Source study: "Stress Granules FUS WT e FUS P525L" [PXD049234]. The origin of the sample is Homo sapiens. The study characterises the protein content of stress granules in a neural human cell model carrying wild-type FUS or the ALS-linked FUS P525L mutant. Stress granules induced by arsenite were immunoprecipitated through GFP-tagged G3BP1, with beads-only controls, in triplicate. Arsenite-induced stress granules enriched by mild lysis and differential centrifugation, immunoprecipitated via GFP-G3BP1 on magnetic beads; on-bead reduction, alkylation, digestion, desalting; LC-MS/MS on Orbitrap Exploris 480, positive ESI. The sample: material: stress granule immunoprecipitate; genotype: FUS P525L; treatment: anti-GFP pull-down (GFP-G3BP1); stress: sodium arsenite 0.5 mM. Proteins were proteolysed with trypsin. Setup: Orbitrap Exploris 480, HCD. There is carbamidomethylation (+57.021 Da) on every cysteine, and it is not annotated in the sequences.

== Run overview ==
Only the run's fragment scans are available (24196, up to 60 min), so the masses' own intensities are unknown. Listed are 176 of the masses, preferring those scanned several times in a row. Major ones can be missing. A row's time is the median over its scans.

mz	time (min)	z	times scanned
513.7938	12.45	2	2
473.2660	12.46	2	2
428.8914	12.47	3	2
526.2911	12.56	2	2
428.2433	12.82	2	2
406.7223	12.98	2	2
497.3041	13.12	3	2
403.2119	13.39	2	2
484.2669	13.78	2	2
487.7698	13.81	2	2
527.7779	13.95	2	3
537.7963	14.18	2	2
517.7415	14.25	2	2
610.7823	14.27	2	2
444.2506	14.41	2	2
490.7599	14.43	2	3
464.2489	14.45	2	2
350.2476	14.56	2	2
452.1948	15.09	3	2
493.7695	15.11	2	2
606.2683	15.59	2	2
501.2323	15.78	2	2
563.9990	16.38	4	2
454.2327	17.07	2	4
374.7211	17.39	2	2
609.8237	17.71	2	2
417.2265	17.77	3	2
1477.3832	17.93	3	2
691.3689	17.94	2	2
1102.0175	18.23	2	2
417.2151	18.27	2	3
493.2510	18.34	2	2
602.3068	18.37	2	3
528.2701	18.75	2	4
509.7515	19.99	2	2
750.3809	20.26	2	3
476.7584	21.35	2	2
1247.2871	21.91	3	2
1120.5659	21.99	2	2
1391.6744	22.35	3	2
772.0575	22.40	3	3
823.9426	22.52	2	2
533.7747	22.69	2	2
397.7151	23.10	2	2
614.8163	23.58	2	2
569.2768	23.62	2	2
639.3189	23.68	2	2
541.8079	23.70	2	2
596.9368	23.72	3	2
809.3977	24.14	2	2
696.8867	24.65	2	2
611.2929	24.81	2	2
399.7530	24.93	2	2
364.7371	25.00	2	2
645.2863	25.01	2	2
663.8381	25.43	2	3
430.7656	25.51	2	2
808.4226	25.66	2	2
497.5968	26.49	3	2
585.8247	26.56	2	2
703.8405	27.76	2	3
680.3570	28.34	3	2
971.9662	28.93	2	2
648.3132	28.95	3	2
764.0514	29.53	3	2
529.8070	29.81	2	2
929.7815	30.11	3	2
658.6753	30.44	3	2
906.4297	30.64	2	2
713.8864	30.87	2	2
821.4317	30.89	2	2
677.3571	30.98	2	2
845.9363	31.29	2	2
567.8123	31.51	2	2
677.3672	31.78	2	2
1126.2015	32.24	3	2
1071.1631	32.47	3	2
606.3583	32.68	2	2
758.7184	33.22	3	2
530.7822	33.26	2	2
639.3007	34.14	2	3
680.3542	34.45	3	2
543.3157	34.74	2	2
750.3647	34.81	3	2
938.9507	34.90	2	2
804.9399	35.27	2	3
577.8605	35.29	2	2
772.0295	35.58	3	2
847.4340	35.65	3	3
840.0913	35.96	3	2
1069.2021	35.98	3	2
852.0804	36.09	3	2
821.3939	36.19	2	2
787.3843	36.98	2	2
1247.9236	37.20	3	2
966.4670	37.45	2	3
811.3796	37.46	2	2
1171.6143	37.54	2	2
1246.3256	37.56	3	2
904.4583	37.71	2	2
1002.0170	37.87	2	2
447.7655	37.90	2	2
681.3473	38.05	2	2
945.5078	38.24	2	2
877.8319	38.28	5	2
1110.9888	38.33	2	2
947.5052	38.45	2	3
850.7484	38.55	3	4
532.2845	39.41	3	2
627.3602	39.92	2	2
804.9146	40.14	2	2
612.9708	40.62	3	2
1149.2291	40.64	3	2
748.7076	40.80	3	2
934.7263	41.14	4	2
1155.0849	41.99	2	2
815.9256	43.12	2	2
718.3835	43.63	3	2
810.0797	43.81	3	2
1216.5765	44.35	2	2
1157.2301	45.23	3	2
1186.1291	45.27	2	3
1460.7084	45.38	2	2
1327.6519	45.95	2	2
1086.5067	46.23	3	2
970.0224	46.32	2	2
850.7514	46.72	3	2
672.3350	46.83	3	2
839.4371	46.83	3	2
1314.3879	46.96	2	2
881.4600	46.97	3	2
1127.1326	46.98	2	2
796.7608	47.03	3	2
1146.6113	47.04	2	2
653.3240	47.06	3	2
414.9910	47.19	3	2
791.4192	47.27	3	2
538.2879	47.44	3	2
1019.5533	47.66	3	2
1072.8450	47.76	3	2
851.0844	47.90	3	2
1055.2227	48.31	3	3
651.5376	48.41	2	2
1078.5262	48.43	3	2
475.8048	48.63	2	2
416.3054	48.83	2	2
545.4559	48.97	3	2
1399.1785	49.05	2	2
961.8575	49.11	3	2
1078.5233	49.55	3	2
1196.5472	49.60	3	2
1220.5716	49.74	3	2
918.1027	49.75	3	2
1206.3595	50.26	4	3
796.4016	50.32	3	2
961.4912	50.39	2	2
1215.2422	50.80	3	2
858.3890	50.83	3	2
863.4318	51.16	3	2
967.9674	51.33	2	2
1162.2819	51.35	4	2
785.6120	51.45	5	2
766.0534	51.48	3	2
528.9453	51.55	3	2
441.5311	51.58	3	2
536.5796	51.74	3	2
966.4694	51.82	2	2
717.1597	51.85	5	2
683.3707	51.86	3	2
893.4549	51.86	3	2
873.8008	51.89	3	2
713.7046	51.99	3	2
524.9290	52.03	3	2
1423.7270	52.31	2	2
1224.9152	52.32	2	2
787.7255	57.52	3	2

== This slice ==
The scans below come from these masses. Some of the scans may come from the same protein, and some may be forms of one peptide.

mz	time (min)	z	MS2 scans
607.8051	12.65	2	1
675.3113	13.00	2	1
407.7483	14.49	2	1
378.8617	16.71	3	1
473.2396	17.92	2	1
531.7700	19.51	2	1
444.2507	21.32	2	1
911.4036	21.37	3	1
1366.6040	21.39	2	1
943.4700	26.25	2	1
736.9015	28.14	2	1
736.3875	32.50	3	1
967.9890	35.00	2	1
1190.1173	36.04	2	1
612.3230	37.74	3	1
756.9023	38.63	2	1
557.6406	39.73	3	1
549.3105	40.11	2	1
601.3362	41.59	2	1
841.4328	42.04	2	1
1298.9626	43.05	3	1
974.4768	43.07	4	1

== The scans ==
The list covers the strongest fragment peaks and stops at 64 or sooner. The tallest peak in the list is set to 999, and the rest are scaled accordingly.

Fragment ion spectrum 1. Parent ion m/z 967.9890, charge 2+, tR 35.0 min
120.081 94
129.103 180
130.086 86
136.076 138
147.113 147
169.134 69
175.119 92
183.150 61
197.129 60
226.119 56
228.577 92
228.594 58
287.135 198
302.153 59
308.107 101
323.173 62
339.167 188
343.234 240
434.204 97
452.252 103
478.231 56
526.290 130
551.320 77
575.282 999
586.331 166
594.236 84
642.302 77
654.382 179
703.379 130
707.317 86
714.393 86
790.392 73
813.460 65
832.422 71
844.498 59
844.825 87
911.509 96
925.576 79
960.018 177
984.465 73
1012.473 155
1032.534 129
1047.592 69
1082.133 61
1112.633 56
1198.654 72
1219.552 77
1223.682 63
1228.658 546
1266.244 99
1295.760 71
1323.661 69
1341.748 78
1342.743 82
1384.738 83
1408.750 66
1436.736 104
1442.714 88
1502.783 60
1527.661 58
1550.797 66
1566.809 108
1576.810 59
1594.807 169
Peaks accounted for:
* 478.231 = y4
* 575.282 = y5
* 703.379 = y6
* 832.422 = y7
* 1032.534 = y9
* 1228.658 = y11
* 1341.748 = y12
* 287.135 = b3
* 434.204 = b4
* 594.236 = b5
* 707.317 = b6
* 323.173 = int. PPQ
* 452.252 = int. EKPP
* 526.290 = int. PVSLE
* 654.382 = int. PVSLEK
* 120.081 = immonium F
* 136.076 = immonium Y
* 1342.743 = y12 iso1
Plausible peptides:
- TGQFCLPVSLEKPPQAY, 0.99
From: Dedicator of cytokinesis protein 7 (DOCK7, Q96N67)

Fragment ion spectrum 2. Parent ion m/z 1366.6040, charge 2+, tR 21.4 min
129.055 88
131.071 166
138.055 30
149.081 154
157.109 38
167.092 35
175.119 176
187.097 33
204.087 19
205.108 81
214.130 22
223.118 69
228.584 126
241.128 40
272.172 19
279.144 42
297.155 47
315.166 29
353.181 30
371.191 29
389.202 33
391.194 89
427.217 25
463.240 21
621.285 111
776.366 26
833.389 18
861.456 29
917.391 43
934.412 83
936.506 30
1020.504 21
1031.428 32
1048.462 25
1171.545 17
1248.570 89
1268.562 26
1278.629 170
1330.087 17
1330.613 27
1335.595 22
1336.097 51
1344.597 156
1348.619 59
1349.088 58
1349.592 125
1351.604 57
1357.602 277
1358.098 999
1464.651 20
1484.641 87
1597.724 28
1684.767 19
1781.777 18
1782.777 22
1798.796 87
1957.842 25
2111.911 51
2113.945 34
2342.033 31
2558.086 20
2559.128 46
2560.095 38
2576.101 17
Peaks accounted for:
* 175.119 = y1
* 391.194 = y3
* 621.285 = y5
* 934.412 = y8
* 1048.462 = y9
* 1248.570 = y11
* 1464.651 = y13
* 2576.101 = y24
* 214.130 = b2
* 776.366 = b7
* 833.389 = b8
* 1268.562 = b12
* 1484.641 = b14
* 1597.724 = b15
* 1684.767 = b16
* 1798.796 = b17
* 2111.911 = b20
* 2342.033 = b22
* 2558.086 = b24
* 157.109 = y1-H2O
* 917.391 = y8-NH3
* 1031.428 = y9-NH3
* 1781.777 = b17-NH3
* 1357.602 = prec-H2O^2
* 1358.098 = prec-NH3^2
* 297.155 = int. LSN-H2O
* 315.166 = int. LSN
* 1782.777 = b17-NH3 iso1
Plausible peptides:
- RGPNYTSGYGTNSELSNPSETESER, 0.99
From: RNA-binding protein FXR1 (FXR1, P51114)

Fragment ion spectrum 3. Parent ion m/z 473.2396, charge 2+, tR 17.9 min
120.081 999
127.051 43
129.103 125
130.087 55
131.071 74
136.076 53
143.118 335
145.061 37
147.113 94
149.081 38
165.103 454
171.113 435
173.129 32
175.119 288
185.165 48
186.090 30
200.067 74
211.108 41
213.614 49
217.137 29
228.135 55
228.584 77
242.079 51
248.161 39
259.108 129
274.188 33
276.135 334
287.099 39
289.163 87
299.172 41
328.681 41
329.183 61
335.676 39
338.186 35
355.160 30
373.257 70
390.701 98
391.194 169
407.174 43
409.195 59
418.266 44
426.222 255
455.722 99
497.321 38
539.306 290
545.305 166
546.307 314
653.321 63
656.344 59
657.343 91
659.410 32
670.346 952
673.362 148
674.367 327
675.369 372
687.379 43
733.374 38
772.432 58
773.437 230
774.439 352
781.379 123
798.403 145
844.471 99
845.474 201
Peaks accounted for:
* 175.119 = y1
* 289.163 = y2
* 426.222 = y3
* 539.306 = y4
* 670.346 = y5
* 335.676 = y5^2
* 798.403 = y6
* 276.135 = b2
* 407.174 = b3
* 409.195 = y3-NH3
* 653.321 = y5-NH3
* 781.379 = y6-NH3
* 391.194 = y6-NH3^2
* 259.108 = b2-NH3
* 120.081 = immonium F
Plausible peptides:
- FQMLHNR, 0.99
From: Centrosomal protein of 135 kDa (CEP135, Q66GS9)
Likely also present: VAVQGDVVR, 2+, precursor 471.77. Ions: b2 171.113, y2 274.188, y3 373.257, y5 545.305, y6 673.362, y7 772.432

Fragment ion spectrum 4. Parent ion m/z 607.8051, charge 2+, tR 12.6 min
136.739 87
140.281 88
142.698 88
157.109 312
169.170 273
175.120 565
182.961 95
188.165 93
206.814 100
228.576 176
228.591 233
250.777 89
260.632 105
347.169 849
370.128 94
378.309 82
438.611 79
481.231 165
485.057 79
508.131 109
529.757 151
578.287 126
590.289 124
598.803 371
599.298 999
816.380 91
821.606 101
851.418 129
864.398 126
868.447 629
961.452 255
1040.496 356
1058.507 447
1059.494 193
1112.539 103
Peaks accounted for:
* 175.120 = y1
* 347.169 = y3
* 864.398 = y8
* 961.452 = y9
* 481.231 = y9^2
* 1058.507 = y10
* 529.757 = y10^2
* 868.447 = b8
* 1040.496 = b10
* 157.109 = y1-H2O
* 851.418 = b8-NH3
* 598.803 = prec-H2O^2
* 599.298 = prec-NH3^2
Plausible peptides:
- RPPPAPHDGDR, 0.99
From: Protein PRRC2A (PRRC2A, P48634)

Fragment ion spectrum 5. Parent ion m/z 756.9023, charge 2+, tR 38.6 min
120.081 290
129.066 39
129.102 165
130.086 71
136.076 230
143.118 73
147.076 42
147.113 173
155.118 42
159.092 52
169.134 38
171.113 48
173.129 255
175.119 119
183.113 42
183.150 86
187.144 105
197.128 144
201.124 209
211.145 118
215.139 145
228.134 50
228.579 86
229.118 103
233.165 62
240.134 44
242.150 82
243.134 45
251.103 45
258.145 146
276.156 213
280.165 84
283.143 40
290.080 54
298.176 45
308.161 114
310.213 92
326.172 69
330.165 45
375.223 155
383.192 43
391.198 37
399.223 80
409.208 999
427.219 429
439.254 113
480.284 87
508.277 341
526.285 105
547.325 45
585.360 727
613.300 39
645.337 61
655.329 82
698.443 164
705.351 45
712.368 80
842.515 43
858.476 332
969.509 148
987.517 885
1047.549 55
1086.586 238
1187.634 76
Peaks accounted for:
* 147.113 = y1
* 276.156 = y2
* 375.223 = y3
* 585.360 = y5
* 698.443 = y6
* 858.476 = y7
* 987.517 = y8
* 1086.586 = y9
* 1187.634 = y10
* 326.172 = b3
* 427.219 = b4
* 526.285 = b5
* 655.329 = b6
* 129.102 = y1-H2O
* 130.086 = y1-NH3
* 258.145 = y2-H2O
* 969.509 = y8-H2O
* 308.161 = b3-H2O
* 409.208 = b4-H2O
* 508.277 = b5-H2O
* 298.176 = a3
* 399.223 = a4
* 173.129 = int. TV-CO
* 183.113 = int. TV-H2O
* 183.150 = int. LP-CO
* 187.144 = int. TL-CO
* 197.128 = int. TL-H2O
* 201.124 = int. TV
* 211.145 = int. LP
* 215.139 = int. TL
* 229.118 = int. VE
* 290.080 = int. EC
* 310.213 = int. PLV
* 330.165 = int. TVE
* 439.254 = int. PLVE
Plausible peptides:
- (pyro)-QTLTVECLPLVEK, 0.99
From: Centrosomal protein of 135 kDa (CEP135, Q66GS9)

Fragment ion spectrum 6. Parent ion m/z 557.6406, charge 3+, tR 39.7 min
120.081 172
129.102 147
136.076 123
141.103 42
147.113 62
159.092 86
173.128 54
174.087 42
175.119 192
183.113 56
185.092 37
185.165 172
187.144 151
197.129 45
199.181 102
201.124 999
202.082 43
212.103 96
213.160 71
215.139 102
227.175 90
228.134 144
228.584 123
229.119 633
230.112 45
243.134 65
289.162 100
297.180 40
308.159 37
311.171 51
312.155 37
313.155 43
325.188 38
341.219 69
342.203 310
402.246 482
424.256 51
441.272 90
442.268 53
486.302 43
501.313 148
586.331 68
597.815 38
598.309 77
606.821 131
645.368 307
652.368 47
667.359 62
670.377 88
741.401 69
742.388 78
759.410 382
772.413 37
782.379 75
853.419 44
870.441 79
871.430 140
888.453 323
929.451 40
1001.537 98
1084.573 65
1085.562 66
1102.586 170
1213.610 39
Peaks accounted for:
* 175.119 = y1
* 289.162 = y2
* 402.246 = y3
* 501.313 = y4
* 645.368 = y6
* 759.410 = y7
* 888.453 = y8
* 1001.537 = y9
* 1102.586 = y10
* 229.119 = b2
* 342.203 = b3
* 441.272 = b4
* 670.377 = b6
* 741.401 = y7-H2O
* 742.388 = y7-NH3
* 870.441 = y8-H2O
* 871.430 = y8-NH3
* 1084.573 = y10-H2O
* 1085.562 = y10-NH3
* 1213.610 = y11-NH3
* 606.821 = y11-H2O^2
* 652.368 = b6-H2O
* 201.124 = a2
* 174.087 = int. NS-CO
* 185.165 = int. LV-CO
* 187.144 = int. TL-CO
* 197.129 = int. TL-H2O
* 199.181 = int. LL-CO
* 202.082 = int. NS
* 212.103 = int. QT-H2O
* 213.160 = int. LV
* 215.139 = int. TL
* 227.175 = int. LL
* 228.134 = int. VQ
* 230.112 = int. QT
* 243.134 = int. LE
* 341.219 = int. LVQ
* 442.268 = int. LVQT
Plausible peptides:
- DLLVQTLENSGVLNR, 0.99
From: Centrosomal protein 43 (CEP43, O95684)

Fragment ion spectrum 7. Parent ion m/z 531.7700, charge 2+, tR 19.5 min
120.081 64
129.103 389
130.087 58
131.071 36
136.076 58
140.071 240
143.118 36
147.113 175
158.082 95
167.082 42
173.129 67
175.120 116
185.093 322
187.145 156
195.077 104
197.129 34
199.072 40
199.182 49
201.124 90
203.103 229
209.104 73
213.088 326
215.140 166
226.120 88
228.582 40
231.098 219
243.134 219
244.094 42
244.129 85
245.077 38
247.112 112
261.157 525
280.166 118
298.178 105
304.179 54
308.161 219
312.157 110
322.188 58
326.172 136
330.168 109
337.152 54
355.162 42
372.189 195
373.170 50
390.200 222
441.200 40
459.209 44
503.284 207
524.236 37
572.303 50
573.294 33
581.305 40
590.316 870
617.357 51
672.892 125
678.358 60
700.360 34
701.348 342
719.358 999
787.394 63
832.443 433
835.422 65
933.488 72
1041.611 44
Peaks accounted for:
* 147.113 = y1
* 261.157 = y2
* 390.200 = y3
* 503.284 = y4
* 590.316 = y5
* 719.358 = y6
* 832.443 = y7
* 933.488 = y8
* 231.098 = b2
* 129.103 = y1-H2O
* 130.087 = y1-NH3
* 244.129 = y2-NH3
* 372.189 = y3-H2O
* 373.170 = y3-NH3
* 572.303 = y5-H2O
* 573.294 = y5-NH3
* 701.348 = y6-H2O
* 213.088 = b2-H2O
* 326.172 = b3-H2O
* 203.103 = a2
* 173.129 = int. SL-CO
* 187.145 = int. TI-CO
* 197.129 = int. TI-H2O
* 201.124 = int. SL
* 215.140 = int. TI
* 243.134 = int. IE
* 244.094 = int. EN
* 312.157 = int. IES-H2O
* 330.168 = int. IES
* 459.209 = int. ESLE
Plausible peptides:
- ETIESLENK, 0.99
From: Centrosomal protein of 135 kDa (CEP135, Q66GS9)

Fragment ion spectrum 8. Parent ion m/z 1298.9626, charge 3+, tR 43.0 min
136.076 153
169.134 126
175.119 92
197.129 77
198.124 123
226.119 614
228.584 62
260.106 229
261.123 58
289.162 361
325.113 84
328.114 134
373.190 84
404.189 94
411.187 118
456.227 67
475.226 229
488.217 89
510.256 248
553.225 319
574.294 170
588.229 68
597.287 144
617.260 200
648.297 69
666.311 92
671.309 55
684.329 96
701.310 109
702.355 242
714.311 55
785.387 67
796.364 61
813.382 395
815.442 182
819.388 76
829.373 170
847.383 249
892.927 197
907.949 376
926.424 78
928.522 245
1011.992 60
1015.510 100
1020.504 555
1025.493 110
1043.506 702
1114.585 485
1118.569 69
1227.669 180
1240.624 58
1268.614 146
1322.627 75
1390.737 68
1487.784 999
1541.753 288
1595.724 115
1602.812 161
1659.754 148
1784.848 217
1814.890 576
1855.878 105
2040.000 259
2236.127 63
Peaks accounted for:
* 175.119 = y1
* 289.162 = y2
* 404.189 = y3
* 475.226 = y4
* 574.294 = y5
* 702.355 = y6
* 815.442 = y7
* 928.522 = y8
* 1114.585 = y10
* 1227.669 = y11
* 1390.737 = y12
* 1487.784 = y13
* 1602.812 = y14
* 1814.890 = y16
* 907.949 = y16^2
* 2040.000 = y18
* 1020.504 = y18^2
* 2236.127 = y20
* 1118.569 = y20^2
* 1541.753 = y28^2
* 260.106 = b2
* 373.190 = b3
* 488.217 = b4
* 617.260 = b5
* 714.311 = b6
* 813.382 = b7
* 1322.627 = b12
* 1659.754 = b15
* 1855.878 = b17
* 1011.992 = y18-NH3^2
* 785.387 = a7
* 169.134 = int. PV-CO
* 197.129 = int. PV
* 198.124 = int. PQ-CO
* 226.119 = int. PQ
* 261.123 = int. YP
* 328.114 = int. PDD
* 411.187 = int. PPSE
* 510.256 = int. PPSEV
* 553.225 = int. PQPDD
* 588.229 = int. PDDPY
* 597.287 = int. PPSEVS
* 701.310 = int. PDDPYI
* 136.076 = immonium Y
Plausible peptides:
- MQIDEPVPPSEVSSYPVPQPDDPYIADLLQVADNR, 0.99
From: Centrosomal protein of 135 kDa (CEP135, Q66GS9)

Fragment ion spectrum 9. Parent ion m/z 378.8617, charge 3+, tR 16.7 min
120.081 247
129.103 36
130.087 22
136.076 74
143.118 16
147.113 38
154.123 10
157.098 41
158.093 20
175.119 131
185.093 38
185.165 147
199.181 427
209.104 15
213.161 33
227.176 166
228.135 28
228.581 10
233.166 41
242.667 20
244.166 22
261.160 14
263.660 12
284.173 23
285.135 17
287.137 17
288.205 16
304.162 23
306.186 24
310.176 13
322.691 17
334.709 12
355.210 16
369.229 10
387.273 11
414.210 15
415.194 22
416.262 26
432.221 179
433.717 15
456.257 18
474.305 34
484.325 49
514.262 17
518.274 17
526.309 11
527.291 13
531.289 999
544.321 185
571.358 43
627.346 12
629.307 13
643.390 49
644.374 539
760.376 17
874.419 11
Peaks accounted for:
* 147.113 = y1
* 284.173 = y2
* 355.210 = y3
* 518.274 = y4
* 760.376 = y6
* 874.419 = y7
* 261.160 = b2
* 129.103 = y1-H2O
* 130.087 = y1-NH3
* 629.307 = y5-NH3
* 233.166 = a2
* 120.081 = immonium F
* 136.076 = immonium Y
Plausible peptides:
- FLNNQYAHK, 0.90
From: Centrosomal protein of 135 kDa (CEP135, Q66GS9)

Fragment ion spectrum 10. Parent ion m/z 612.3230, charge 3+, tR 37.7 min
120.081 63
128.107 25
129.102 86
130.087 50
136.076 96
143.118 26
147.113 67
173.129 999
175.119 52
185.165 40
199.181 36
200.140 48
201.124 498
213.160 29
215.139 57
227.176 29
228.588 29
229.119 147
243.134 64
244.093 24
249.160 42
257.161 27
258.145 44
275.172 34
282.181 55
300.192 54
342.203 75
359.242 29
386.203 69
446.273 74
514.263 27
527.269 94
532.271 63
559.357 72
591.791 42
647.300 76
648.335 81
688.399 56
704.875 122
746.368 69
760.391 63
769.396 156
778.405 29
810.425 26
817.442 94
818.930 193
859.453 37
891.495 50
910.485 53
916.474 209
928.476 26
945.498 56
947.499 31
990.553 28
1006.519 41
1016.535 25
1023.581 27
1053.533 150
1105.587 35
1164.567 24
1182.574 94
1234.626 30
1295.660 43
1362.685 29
Peaks accounted for:
* 175.119 = y1
* 359.242 = y3
* 446.273 = y4
* 559.357 = y5
* 688.399 = y6
* 817.442 = y7
* 945.498 = y8
* 1016.535 = y9
* 201.124 = b2
* 300.192 = b3
* 928.476 = y8-NH3
* 282.181 = b3-H2O
* 173.129 = a2
* 185.165 = int. VL-CO
* 213.160 = int. VL
* 215.139 = int. EL-CO
* 243.134 = int. EL
* 244.093 = int. NE
* 136.076 = immonium Y
Plausible peptides:
- LSVLYNEAQEELSALR, 0.99
From: Centrosomal protein of 135 kDa (CEP135, Q66GS9)

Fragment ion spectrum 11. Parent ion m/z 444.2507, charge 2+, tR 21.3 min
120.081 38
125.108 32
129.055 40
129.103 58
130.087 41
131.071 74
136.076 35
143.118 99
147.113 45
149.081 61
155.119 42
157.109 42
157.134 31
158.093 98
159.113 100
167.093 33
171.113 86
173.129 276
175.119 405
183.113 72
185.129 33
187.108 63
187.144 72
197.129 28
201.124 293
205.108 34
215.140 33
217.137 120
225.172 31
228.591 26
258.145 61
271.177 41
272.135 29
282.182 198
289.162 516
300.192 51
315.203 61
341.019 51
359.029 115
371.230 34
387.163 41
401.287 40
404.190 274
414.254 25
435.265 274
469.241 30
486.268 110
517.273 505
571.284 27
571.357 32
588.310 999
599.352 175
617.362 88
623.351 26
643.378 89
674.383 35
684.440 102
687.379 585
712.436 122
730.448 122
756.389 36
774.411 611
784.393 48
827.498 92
Peaks accounted for:
* 175.119 = y1
* 289.162 = y3
* 404.190 = y4
* 517.273 = y5
* 588.310 = y6
* 687.379 = y7
* 774.411 = y8
* 201.124 = b2
* 300.192 = b3
* 371.230 = b4
* 157.109 = y1-H2O
* 158.093 = y1-NH3
* 272.135 = y3-NH3
* 387.163 = y4-NH3
* 571.284 = y6-NH3
* 183.113 = b2-H2O
* 282.182 = b3-H2O
* 173.129 = a2
* 143.118 = int. VA-CO
* 157.134 = int. AL-CO
* 159.113 = int. SV-CO
* 171.113 = int. VA
* 185.129 = int. AL
* 187.108 = int. SV
* 258.145 = int. SVA
Plausible peptides:
- LSVALDGGR, 0.99
From: Centrosomal protein of 135 kDa (CEP135, Q66GS9)
Likely also present: RLSELLR, 2+, precursor 443.78. Ions: y3 401.287, b4 486.268, b5 599.352, y5 617.362, b6 712.436, y6 730.448

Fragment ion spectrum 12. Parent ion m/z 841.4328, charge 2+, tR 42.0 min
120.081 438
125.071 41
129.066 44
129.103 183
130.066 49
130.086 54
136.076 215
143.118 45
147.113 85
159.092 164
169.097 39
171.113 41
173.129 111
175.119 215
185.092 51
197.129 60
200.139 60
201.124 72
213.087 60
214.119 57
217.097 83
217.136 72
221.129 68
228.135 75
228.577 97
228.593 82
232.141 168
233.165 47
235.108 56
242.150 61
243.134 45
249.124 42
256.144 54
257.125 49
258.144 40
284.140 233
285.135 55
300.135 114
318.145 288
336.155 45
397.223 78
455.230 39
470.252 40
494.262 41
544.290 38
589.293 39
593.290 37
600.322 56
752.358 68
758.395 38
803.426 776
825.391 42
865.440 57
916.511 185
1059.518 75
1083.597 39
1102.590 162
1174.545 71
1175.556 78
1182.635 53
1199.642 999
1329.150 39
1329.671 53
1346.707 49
Peaks accounted for:
* 175.119 = y1
* 593.290 = y5
* 803.426 = y7
* 916.511 = y8
* 1102.590 = y9
* 1199.642 = y10
* 600.322 = y10^2
* 1346.707 = y11
* 235.108 = b2
* 336.155 = b3
* 217.097 = b2-H2O
* 318.145 = b3-H2O
* 221.129 = int. TF-CO
* 249.124 = int. TF
* 256.144 = int. PW-CO
* 284.140 = int. PW
* 397.223 = int. PWL
* 544.290 = int. FPWL
* 120.081 = immonium F
* 159.092 = immonium W
Plausible peptides:
- FSTFPWLPLTTTDR, 0.99
From: Rotatin (RTTN, Q86VV8)

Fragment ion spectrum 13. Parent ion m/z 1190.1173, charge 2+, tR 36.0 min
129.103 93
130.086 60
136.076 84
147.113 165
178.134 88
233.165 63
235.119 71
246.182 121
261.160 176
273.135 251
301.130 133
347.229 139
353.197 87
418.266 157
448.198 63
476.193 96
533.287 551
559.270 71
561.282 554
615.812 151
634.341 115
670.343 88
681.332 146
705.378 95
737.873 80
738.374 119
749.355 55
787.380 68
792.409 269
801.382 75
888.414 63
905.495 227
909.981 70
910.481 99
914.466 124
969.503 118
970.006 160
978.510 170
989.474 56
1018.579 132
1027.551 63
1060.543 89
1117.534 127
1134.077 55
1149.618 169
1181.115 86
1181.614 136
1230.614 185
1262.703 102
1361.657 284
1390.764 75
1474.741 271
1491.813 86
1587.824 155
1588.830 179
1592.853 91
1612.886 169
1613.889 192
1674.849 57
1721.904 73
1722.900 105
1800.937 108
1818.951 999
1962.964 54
Peaks accounted for:
* 147.113 = y1
* 246.182 = y2
* 347.229 = y3
* 418.266 = y4
* 634.341 = y6
* 705.378 = y7
* 792.409 = y8
* 905.495 = y9
* 1018.579 = y10
* 1149.618 = y11
* 1262.703 = y12
* 1390.764 = y13
* 1491.813 = y14
* 1592.853 = y15
* 1721.904 = y16
* 1818.951 = y17
* 909.981 = y17^2
* 978.510 = y18^2
* 261.160 = b2
* 561.282 = b4
* 787.380 = b6
* 989.474 = b8
* 1117.534 = b9
* 1230.614 = b10
* 615.812 = b10^2
* 1361.657 = b11
* 681.332 = b11^2
* 1474.741 = b12
* 737.873 = b12^2
* 1587.824 = b13
* 1674.849 = b14
* 129.103 = y1-H2O
* 130.086 = y1-NH3
* 1800.937 = y17-H2O
* 969.503 = y18-H2O^2
* 970.006 = y18-NH3^2
* 233.165 = a2
* 533.287 = a4
* 1181.115 = prec-H2O^2
* 1181.614 = prec-NH3^2
* 235.119 = int. HP
* 273.135 = int. YH-CO
* 301.130 = int. YH
* 448.198 = int. FYH
* 670.343 = int. PETTQL
* 136.076 = immonium Y
* 738.374 = b12^2 iso1
* 910.481 = y17^2 iso1
* 1588.830 = b13 iso1
* 1722.900 = y16 iso1
Plausible peptides:
- IFYHPETTQLMILSASEATVK, 0.99
From: RNA-binding protein FXR1 (FXR1, P51114)

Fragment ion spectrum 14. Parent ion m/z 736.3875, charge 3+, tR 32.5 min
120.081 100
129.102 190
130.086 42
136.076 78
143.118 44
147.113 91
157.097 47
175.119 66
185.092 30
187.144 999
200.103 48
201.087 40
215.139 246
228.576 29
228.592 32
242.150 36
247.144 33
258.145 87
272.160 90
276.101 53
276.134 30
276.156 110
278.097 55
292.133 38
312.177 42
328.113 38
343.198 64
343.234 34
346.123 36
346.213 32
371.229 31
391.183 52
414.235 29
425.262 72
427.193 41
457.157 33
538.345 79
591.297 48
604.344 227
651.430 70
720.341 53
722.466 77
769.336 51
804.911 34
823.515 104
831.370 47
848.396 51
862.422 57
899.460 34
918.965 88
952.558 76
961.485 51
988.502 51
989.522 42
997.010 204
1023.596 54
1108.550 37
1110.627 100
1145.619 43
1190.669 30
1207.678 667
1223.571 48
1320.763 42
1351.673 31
Peaks accounted for:
* 147.113 = y1
* 276.156 = y2
* 391.183 = y3
* 591.297 = y5
* 720.341 = y6
* 848.396 = y7
* 961.485 = y8
* 1108.550 = y9
* 1223.571 = y10
* 1351.673 = y11
* 804.911 = y13^2
* 862.422 = y14^2
* 918.965 = y15^2
* 997.010 = y17^2
* 215.139 = b2
* 272.160 = b3
* 371.229 = b4
* 129.102 = y1-H2O
* 130.086 = y1-NH3
* 258.145 = y2-H2O
* 831.370 = y7-NH3
* 988.502 = y17-NH3^2
* 187.144 = a2
* 343.234 = a4
* 157.097 = int. GV
* 242.150 = int. LQ
* 120.081 = immonium F
Plausible peptides:
- TIGVIDKEKDFLQETVDEK, 0.99
From: Centrosomal protein of 135 kDa (CEP135, Q66GS9)

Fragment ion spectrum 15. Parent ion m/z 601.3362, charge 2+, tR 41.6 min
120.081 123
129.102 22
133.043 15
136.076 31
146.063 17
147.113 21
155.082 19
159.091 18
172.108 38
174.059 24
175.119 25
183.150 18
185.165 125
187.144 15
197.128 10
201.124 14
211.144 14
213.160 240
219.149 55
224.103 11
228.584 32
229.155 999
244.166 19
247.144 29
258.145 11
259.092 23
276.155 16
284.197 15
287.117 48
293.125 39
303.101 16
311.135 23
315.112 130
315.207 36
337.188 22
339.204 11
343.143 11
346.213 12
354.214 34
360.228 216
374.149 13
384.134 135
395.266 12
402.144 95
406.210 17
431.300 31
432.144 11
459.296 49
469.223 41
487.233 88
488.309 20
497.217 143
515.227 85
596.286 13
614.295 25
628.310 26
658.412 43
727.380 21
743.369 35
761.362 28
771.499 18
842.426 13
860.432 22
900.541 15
Peaks accounted for:
* 229.155 = y2
* 743.369 = y7
* 213.160 = b2
* 360.228 = b3
* 459.296 = b4
* 860.432 = b8
* 211.144 = y2-H2O
* 628.310 = y6-H2O
* 842.426 = b8-H2O
* 185.165 = a2
* 431.300 = a4
* 155.082 = int. PG
* 197.128 = int. VP
* 201.124 = int. SI
* 219.149 = int. VF-CO
* 247.144 = int. VF
* 315.112 = int. PGC
* 346.213 = int. VFV
* 402.144 = int. PGCS
* 515.227 = int. PGCSI
* 120.081 = immonium F
* 133.043 = immonium C(cam)
Plausible peptides:
- IVFVPGCSIPL, 0.98
From: Arginine--tRNA ligase, cytoplasmic (RARS1, P54136)

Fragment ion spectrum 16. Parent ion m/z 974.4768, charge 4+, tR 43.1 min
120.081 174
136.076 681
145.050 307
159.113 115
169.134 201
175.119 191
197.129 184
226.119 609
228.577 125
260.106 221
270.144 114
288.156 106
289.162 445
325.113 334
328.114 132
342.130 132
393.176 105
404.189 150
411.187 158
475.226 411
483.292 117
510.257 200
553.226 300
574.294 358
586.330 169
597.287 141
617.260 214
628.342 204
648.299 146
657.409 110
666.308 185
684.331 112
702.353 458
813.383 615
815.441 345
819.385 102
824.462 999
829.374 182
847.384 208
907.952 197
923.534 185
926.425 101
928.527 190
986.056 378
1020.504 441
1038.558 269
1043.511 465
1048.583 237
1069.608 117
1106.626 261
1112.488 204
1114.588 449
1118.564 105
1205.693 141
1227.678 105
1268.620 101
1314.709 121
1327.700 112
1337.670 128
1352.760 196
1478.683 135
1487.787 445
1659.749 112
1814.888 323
The same neutral mass as scan 8, at another charge and at about the same time. Shared peaks include that scan's y8, y10, y11, y13, y16, y16^2, y18^2 and y20^2.
Peaks accounted for:
* 175.119 = y1
* 289.162 = y2
* 404.189 = y3
* 475.226 = y4
* 574.294 = y5
* 702.353 = y6
* 815.441 = y7
* 928.527 = y8
* 1114.588 = y10
* 1227.678 = y11
* 1487.787 = y13
* 1814.888 = y16
* 907.952 = y16^2
* 1020.504 = y18^2
* 1118.564 = y20^2
* 260.106 = b2
* 617.260 = b5
* 813.383 = b7
* 1659.749 = b15
* 1478.683 = b14-H2O
* 169.134 = int. PV-CO
* 197.129 = int. PV
* 226.119 = int. PQ
* 328.114 = int. PDD
* 342.130 = int. DEP
* 411.187 = int. PPSE
* 510.257 = int. PPSEV
* 553.226 = int. PQPDD
* 597.287 = int. PPSEVS
* 136.076 = immonium Y
Plausible peptides:
- MQIDEPVPPSEVSSYPVPQPDDPYIADLLQVADNR, 0.99
From: Centrosomal protein of 135 kDa (CEP135, Q66GS9)
Likely also present: SVTICDYLPPHLVIYIDVPVPEVQR, 3+, precursor 974.86. Ions: b3 288.156, y5 628.342, y7 824.462, y8 923.534, y9 1038.558, y11 1314.709

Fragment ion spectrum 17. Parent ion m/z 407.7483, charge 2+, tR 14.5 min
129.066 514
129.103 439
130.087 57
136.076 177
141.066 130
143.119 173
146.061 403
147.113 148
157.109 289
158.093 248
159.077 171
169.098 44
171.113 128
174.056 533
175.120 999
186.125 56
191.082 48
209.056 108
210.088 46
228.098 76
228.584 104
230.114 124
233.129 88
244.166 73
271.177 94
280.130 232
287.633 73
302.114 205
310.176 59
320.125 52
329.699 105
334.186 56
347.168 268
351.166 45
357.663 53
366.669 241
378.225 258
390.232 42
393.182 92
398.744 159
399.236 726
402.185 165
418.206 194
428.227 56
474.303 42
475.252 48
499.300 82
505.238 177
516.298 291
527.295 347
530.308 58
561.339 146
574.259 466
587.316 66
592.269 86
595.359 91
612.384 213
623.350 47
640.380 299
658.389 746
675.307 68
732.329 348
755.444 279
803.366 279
Peaks accounted for:
* 175.120 = y1
* 474.303 = y4
* 561.339 = y5
* 658.389 = y6
* 329.699 = y6^2
* 428.227 = b4
* 527.295 = b5
* 640.380 = b6
* 157.109 = y1-H2O
* 158.093 = y1-NH3
* 271.177 = y2-NH3
* 623.350 = b6-NH3
* 499.300 = a5
* 612.384 = a6
* 398.744 = prec-H2O^2
* 399.236 = prec-NH3^2
Plausible peptides:
- RPSSVLR, 0.99
From: Dedicator of cytokinesis protein 7 (DOCK7, Q96N67) (or a close relative)

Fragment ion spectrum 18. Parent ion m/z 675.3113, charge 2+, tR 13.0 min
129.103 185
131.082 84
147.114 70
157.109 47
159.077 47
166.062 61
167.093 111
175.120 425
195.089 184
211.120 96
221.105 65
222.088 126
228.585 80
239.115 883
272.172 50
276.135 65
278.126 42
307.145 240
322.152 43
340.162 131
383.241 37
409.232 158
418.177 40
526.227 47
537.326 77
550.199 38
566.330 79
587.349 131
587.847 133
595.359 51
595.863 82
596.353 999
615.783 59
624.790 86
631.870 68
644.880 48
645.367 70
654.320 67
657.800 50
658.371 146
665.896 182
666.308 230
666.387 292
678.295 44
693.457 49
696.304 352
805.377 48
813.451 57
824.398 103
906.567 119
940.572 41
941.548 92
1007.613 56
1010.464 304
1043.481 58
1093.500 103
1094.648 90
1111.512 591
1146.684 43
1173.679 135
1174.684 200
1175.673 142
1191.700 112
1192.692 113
Peaks accounted for:
* 147.114 = y1
* 307.145 = y2
* 696.304 = y5
* 824.398 = y6
* 1010.464 = y8
* 1111.512 = y9
* 624.790 = y10^2
* 239.115 = b2
* 340.162 = b3
* 526.227 = b5
* 654.320 = b6
* 1043.481 = b9
* 129.103 = y1-H2O
* 418.177 = y3-H2O
* 678.295 = y5-H2O
* 1093.500 = y9-H2O
* 615.783 = y10-H2O^2
* 221.105 = b2-H2O
* 322.152 = b3-H2O
* 211.120 = a2
* 666.308 = prec-H2O^2
* 550.199 = int. PYEC
Plausible peptides:
- THTGEKPYECK, 0.99
From: Zinc finger protein 791 (ZNF791, Q3KP31) (or a close relative)

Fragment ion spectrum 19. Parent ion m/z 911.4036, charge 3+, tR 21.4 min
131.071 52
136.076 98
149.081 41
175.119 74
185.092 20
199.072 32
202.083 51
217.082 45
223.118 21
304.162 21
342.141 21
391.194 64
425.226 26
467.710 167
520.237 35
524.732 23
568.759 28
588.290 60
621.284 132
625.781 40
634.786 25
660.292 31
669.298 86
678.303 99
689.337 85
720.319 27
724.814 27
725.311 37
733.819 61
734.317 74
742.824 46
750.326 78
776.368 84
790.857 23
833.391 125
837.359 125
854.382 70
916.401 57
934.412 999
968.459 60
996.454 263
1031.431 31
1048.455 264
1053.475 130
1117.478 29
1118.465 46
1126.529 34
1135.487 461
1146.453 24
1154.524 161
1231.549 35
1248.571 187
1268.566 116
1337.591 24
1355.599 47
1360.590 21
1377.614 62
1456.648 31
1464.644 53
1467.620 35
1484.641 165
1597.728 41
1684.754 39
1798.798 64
Same neutral mass as scan 2, in a different charge state and at about the same time. Recurring here: scan 2's b17, y1, y3, y5, y8, y9, y11 and y13.
Peaks accounted for:
* 175.119 = y1
* 304.162 = y2
* 391.194 = y3
* 520.237 = y4
* 621.284 = y5
* 750.326 = y6
* 837.359 = y7
* 934.412 = y8
* 467.710 = y8^2
* 1048.455 = y9
* 524.732 = y9^2
* 1135.487 = y10
* 1248.571 = y11
* 1377.614 = y12
* 1464.644 = y13
* 425.226 = b4
* 588.290 = b5
* 689.337 = b6
* 776.368 = b7
* 833.391 = b8
* 996.454 = b9
* 1053.475 = b10
* 1154.524 = b11
* 1268.566 = b12
* 634.786 = b12^2
* 1355.599 = b13
* 678.303 = b13^2
* 1484.641 = b14
* 742.824 = b14^2
* 1597.728 = b15
* 1684.754 = b16
* 1798.798 = b17
* 916.401 = y8-H2O
* 1031.431 = y9-NH3
* 1117.478 = y10-H2O
* 1118.465 = y10-NH3
* 1231.549 = y11-NH3
* 1360.590 = y12-NH3
* 568.759 = b11-H2O^2
* 625.781 = b12-H2O^2
* 1337.591 = b13-H2O
* 669.298 = b13-H2O^2
* 1467.620 = b14-NH3
* 733.819 = b14-H2O^2
* 734.317 = b14-NH3^2
* 790.857 = b15-NH3^2
* 968.459 = a9
* 1126.529 = a11
* 1456.648 = a14
* 185.092 = int. PS
* 199.072 = int. SE-H2O
* 202.083 = int. NS
* 217.082 = int. SE
* 136.076 = immonium Y
Plausible peptides:
- RGPNYTSGYGTNSELSNPSETESER, 0.99
From: RNA-binding protein FXR1 (FXR1, P51114)

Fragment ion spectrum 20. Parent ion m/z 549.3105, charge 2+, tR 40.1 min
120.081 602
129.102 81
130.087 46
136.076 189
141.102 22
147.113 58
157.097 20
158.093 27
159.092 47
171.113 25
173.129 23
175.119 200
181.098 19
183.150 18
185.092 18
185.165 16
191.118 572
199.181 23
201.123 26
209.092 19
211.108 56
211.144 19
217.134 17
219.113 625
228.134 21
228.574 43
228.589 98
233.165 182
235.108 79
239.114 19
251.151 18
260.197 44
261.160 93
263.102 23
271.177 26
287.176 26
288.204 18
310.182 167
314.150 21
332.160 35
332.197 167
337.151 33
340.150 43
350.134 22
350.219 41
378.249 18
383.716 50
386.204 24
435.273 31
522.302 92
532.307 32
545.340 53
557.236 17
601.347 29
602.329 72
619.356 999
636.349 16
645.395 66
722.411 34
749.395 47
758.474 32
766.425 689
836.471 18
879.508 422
Peaks accounted for:
* 175.119 = y1
* 288.204 = y2
* 435.273 = y3
* 522.302 = y4
* 619.356 = y5
* 310.182 = y5^2
* 766.425 = y6
* 383.716 = y6^2
* 879.508 = y7
* 219.113 = b2
* 332.197 = b3
* 158.093 = y1-NH3
* 271.177 = y2-NH3
* 601.347 = y5-H2O
* 602.329 = y5-NH3
* 749.395 = y6-NH3
* 191.118 = a2
* 157.097 = int. PS-CO
* 185.092 = int. PS
* 233.165 = int. FI-CO
* 235.108 = int. SF
* 261.160 = int. FI
* 314.150 = int. FPS-H2O
* 332.160 = int. FPS
* 120.081 = immonium F
Plausible peptides:
- AFIFPSFLR, 0.99
From: Zinc finger protein 791 (ZNF791, Q3KP31)

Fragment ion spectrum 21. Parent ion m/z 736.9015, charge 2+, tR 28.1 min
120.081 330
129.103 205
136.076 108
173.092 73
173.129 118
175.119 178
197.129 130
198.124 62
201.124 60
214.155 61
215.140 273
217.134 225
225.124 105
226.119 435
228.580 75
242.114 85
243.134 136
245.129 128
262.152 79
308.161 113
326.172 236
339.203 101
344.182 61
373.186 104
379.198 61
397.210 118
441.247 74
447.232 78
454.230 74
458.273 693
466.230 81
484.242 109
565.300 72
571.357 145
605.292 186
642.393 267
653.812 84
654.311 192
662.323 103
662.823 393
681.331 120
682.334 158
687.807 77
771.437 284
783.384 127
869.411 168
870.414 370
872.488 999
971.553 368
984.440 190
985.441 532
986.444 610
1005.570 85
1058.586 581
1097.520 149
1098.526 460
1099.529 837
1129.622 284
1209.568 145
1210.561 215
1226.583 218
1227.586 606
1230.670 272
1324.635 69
Peaks accounted for:
* 175.119 = y1
* 262.152 = y2
* 458.273 = y4
* 571.357 = y5
* 642.393 = y6
* 771.437 = y7
* 872.488 = y8
* 971.553 = y9
* 1058.586 = y10
* 1129.622 = y11
* 1230.670 = y12
* 243.134 = b2
* 344.182 = b3
* 441.247 = y4-NH3
* 225.124 = b2-H2O
* 326.172 = b3-H2O
* 397.210 = b4-H2O
* 484.242 = b5-H2O
* 215.140 = a2
Plausible peptides:
- ELTASVTEAIPVSR, 0.99
From: Protein PRRC2A (PRRC2A, P48634)
Likely also present: FPQLDSTSFANSR, 2+, precursor 735.36. Ions: b2 245.129, b3 373.186, y4 447.232, y6 681.331, y8 869.411, y9 984.440, y10 1097.520

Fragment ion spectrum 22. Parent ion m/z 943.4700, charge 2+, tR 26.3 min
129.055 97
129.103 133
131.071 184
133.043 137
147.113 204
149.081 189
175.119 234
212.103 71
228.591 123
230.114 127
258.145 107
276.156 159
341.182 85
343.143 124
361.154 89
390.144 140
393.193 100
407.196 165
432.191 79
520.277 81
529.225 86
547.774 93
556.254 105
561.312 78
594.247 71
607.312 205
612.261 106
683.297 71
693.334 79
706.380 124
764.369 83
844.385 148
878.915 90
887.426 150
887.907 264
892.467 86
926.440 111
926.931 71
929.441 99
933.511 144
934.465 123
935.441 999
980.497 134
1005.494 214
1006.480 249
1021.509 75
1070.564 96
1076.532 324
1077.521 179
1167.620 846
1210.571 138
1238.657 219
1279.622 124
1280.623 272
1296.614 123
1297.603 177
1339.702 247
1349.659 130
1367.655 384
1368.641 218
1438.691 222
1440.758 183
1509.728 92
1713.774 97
Peaks accounted for:
* 147.113 = y1
* 276.156 = y2
* 407.196 = y3
* 520.277 = y4
* 607.312 = y5
* 706.380 = y6
* 933.511 = y8
* 1070.564 = y9
* 1167.620 = y10
* 1238.657 = y11
* 1339.702 = y12
* 1440.758 = y13
* 1279.622 = b12
* 129.103 = y1-H2O
* 258.145 = y2-H2O
* 529.225 = b5-H2O
* 934.465 = prec-H2O^2
* 561.312 = int. PHNIV
Plausible peptides:
- ESTQTTAPHNIVSLMEK, 0.99
From: Centrosomal protein of 135 kDa (CEP135, Q66GS9)

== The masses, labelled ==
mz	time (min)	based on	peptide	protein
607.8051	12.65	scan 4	RPPPAPHDGDR	PRRC2A
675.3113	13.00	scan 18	THTGEKPYECK	ZNF791 (or a close relative)
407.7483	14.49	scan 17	RPSSVLR	DOCK7 (or a close relative)
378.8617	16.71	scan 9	FLNNQYAHK	CEP135
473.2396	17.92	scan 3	FQMLHNR	CEP135
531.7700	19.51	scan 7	ETIESLENK	CEP135
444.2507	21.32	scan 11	LSVALDGGR	CEP135
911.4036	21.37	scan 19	RGPNYTSGYGTNSELSNPSETESER	FXR1
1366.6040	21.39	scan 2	RGPNYTSGYGTNSELSNPSETESER	FXR1
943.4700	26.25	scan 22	ESTQTTAPHNIVSLMEK	CEP135
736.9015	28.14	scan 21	ELTASVTEAIPVSR	PRRC2A
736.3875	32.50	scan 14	TIGVIDKEKDFLQETVDEK	CEP135
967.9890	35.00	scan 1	TGQFCLPVSLEKPPQAY	DOCK7
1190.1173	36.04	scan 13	IFYHPETTQLMILSASEATVK	FXR1
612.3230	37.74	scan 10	LSVLYNEAQEELSALR	CEP135
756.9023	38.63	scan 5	(pyro)-QTLTVECLPLVEK	CEP135
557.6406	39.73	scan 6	DLLVQTLENSGVLNR	CEP43
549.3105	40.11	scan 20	AFIFPSFLR	ZNF791
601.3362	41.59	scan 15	IVFVPGCSIPL	RARS1
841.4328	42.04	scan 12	FSTFPWLPLTTTDR	RTTN
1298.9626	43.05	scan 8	MQIDEPVPPSEVSSYPVPQPDDPYIADLLQVADNR	CEP135
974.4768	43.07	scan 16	MQIDEPVPPSEVSSYPVPQPDDPYIADLLQVADNR	CEP135

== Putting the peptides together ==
- Scans 1 and 17: 2 peptides of Dedicator of cytokinesis protein 7 (DOCK7, Q96N67). These scans cover residues 494-500 and 682-698 of its 2140 residues. 1 of the peptides could also come from a close relative.
- Scans 2, 13 and 19: 2 peptides of RNA-binding protein FXR1 (FXR1, P51114). These scans cover residues 159-179 and 391-415 of its 621 residues.
- Scans 3, 5, 7, 8, 9, 10, 11, 14, 16 and 22: 9 peptides of Centrosomal protein of 135 kDa (CEP135, Q66GS9). These scans cover residues 23-35, 119-127, 171-205, 244-252, 536-551, 553-569, 636-644, 728-746 and 883-889 of its 1140 residues.
- Scans 4 and 21: 2 peptides of Protein PRRC2A (PRRC2A, P48634). These scans cover residues 1709-1719 and 1784-1797 of its 2157 residues.
- Scans 18 and 20: 2 peptides of Zinc finger protein 791 (ZNF791, Q3KP31). These scans cover residues 280-288 and 377-387 of its 576 residues. 1 of the peptides could also come from a close relative.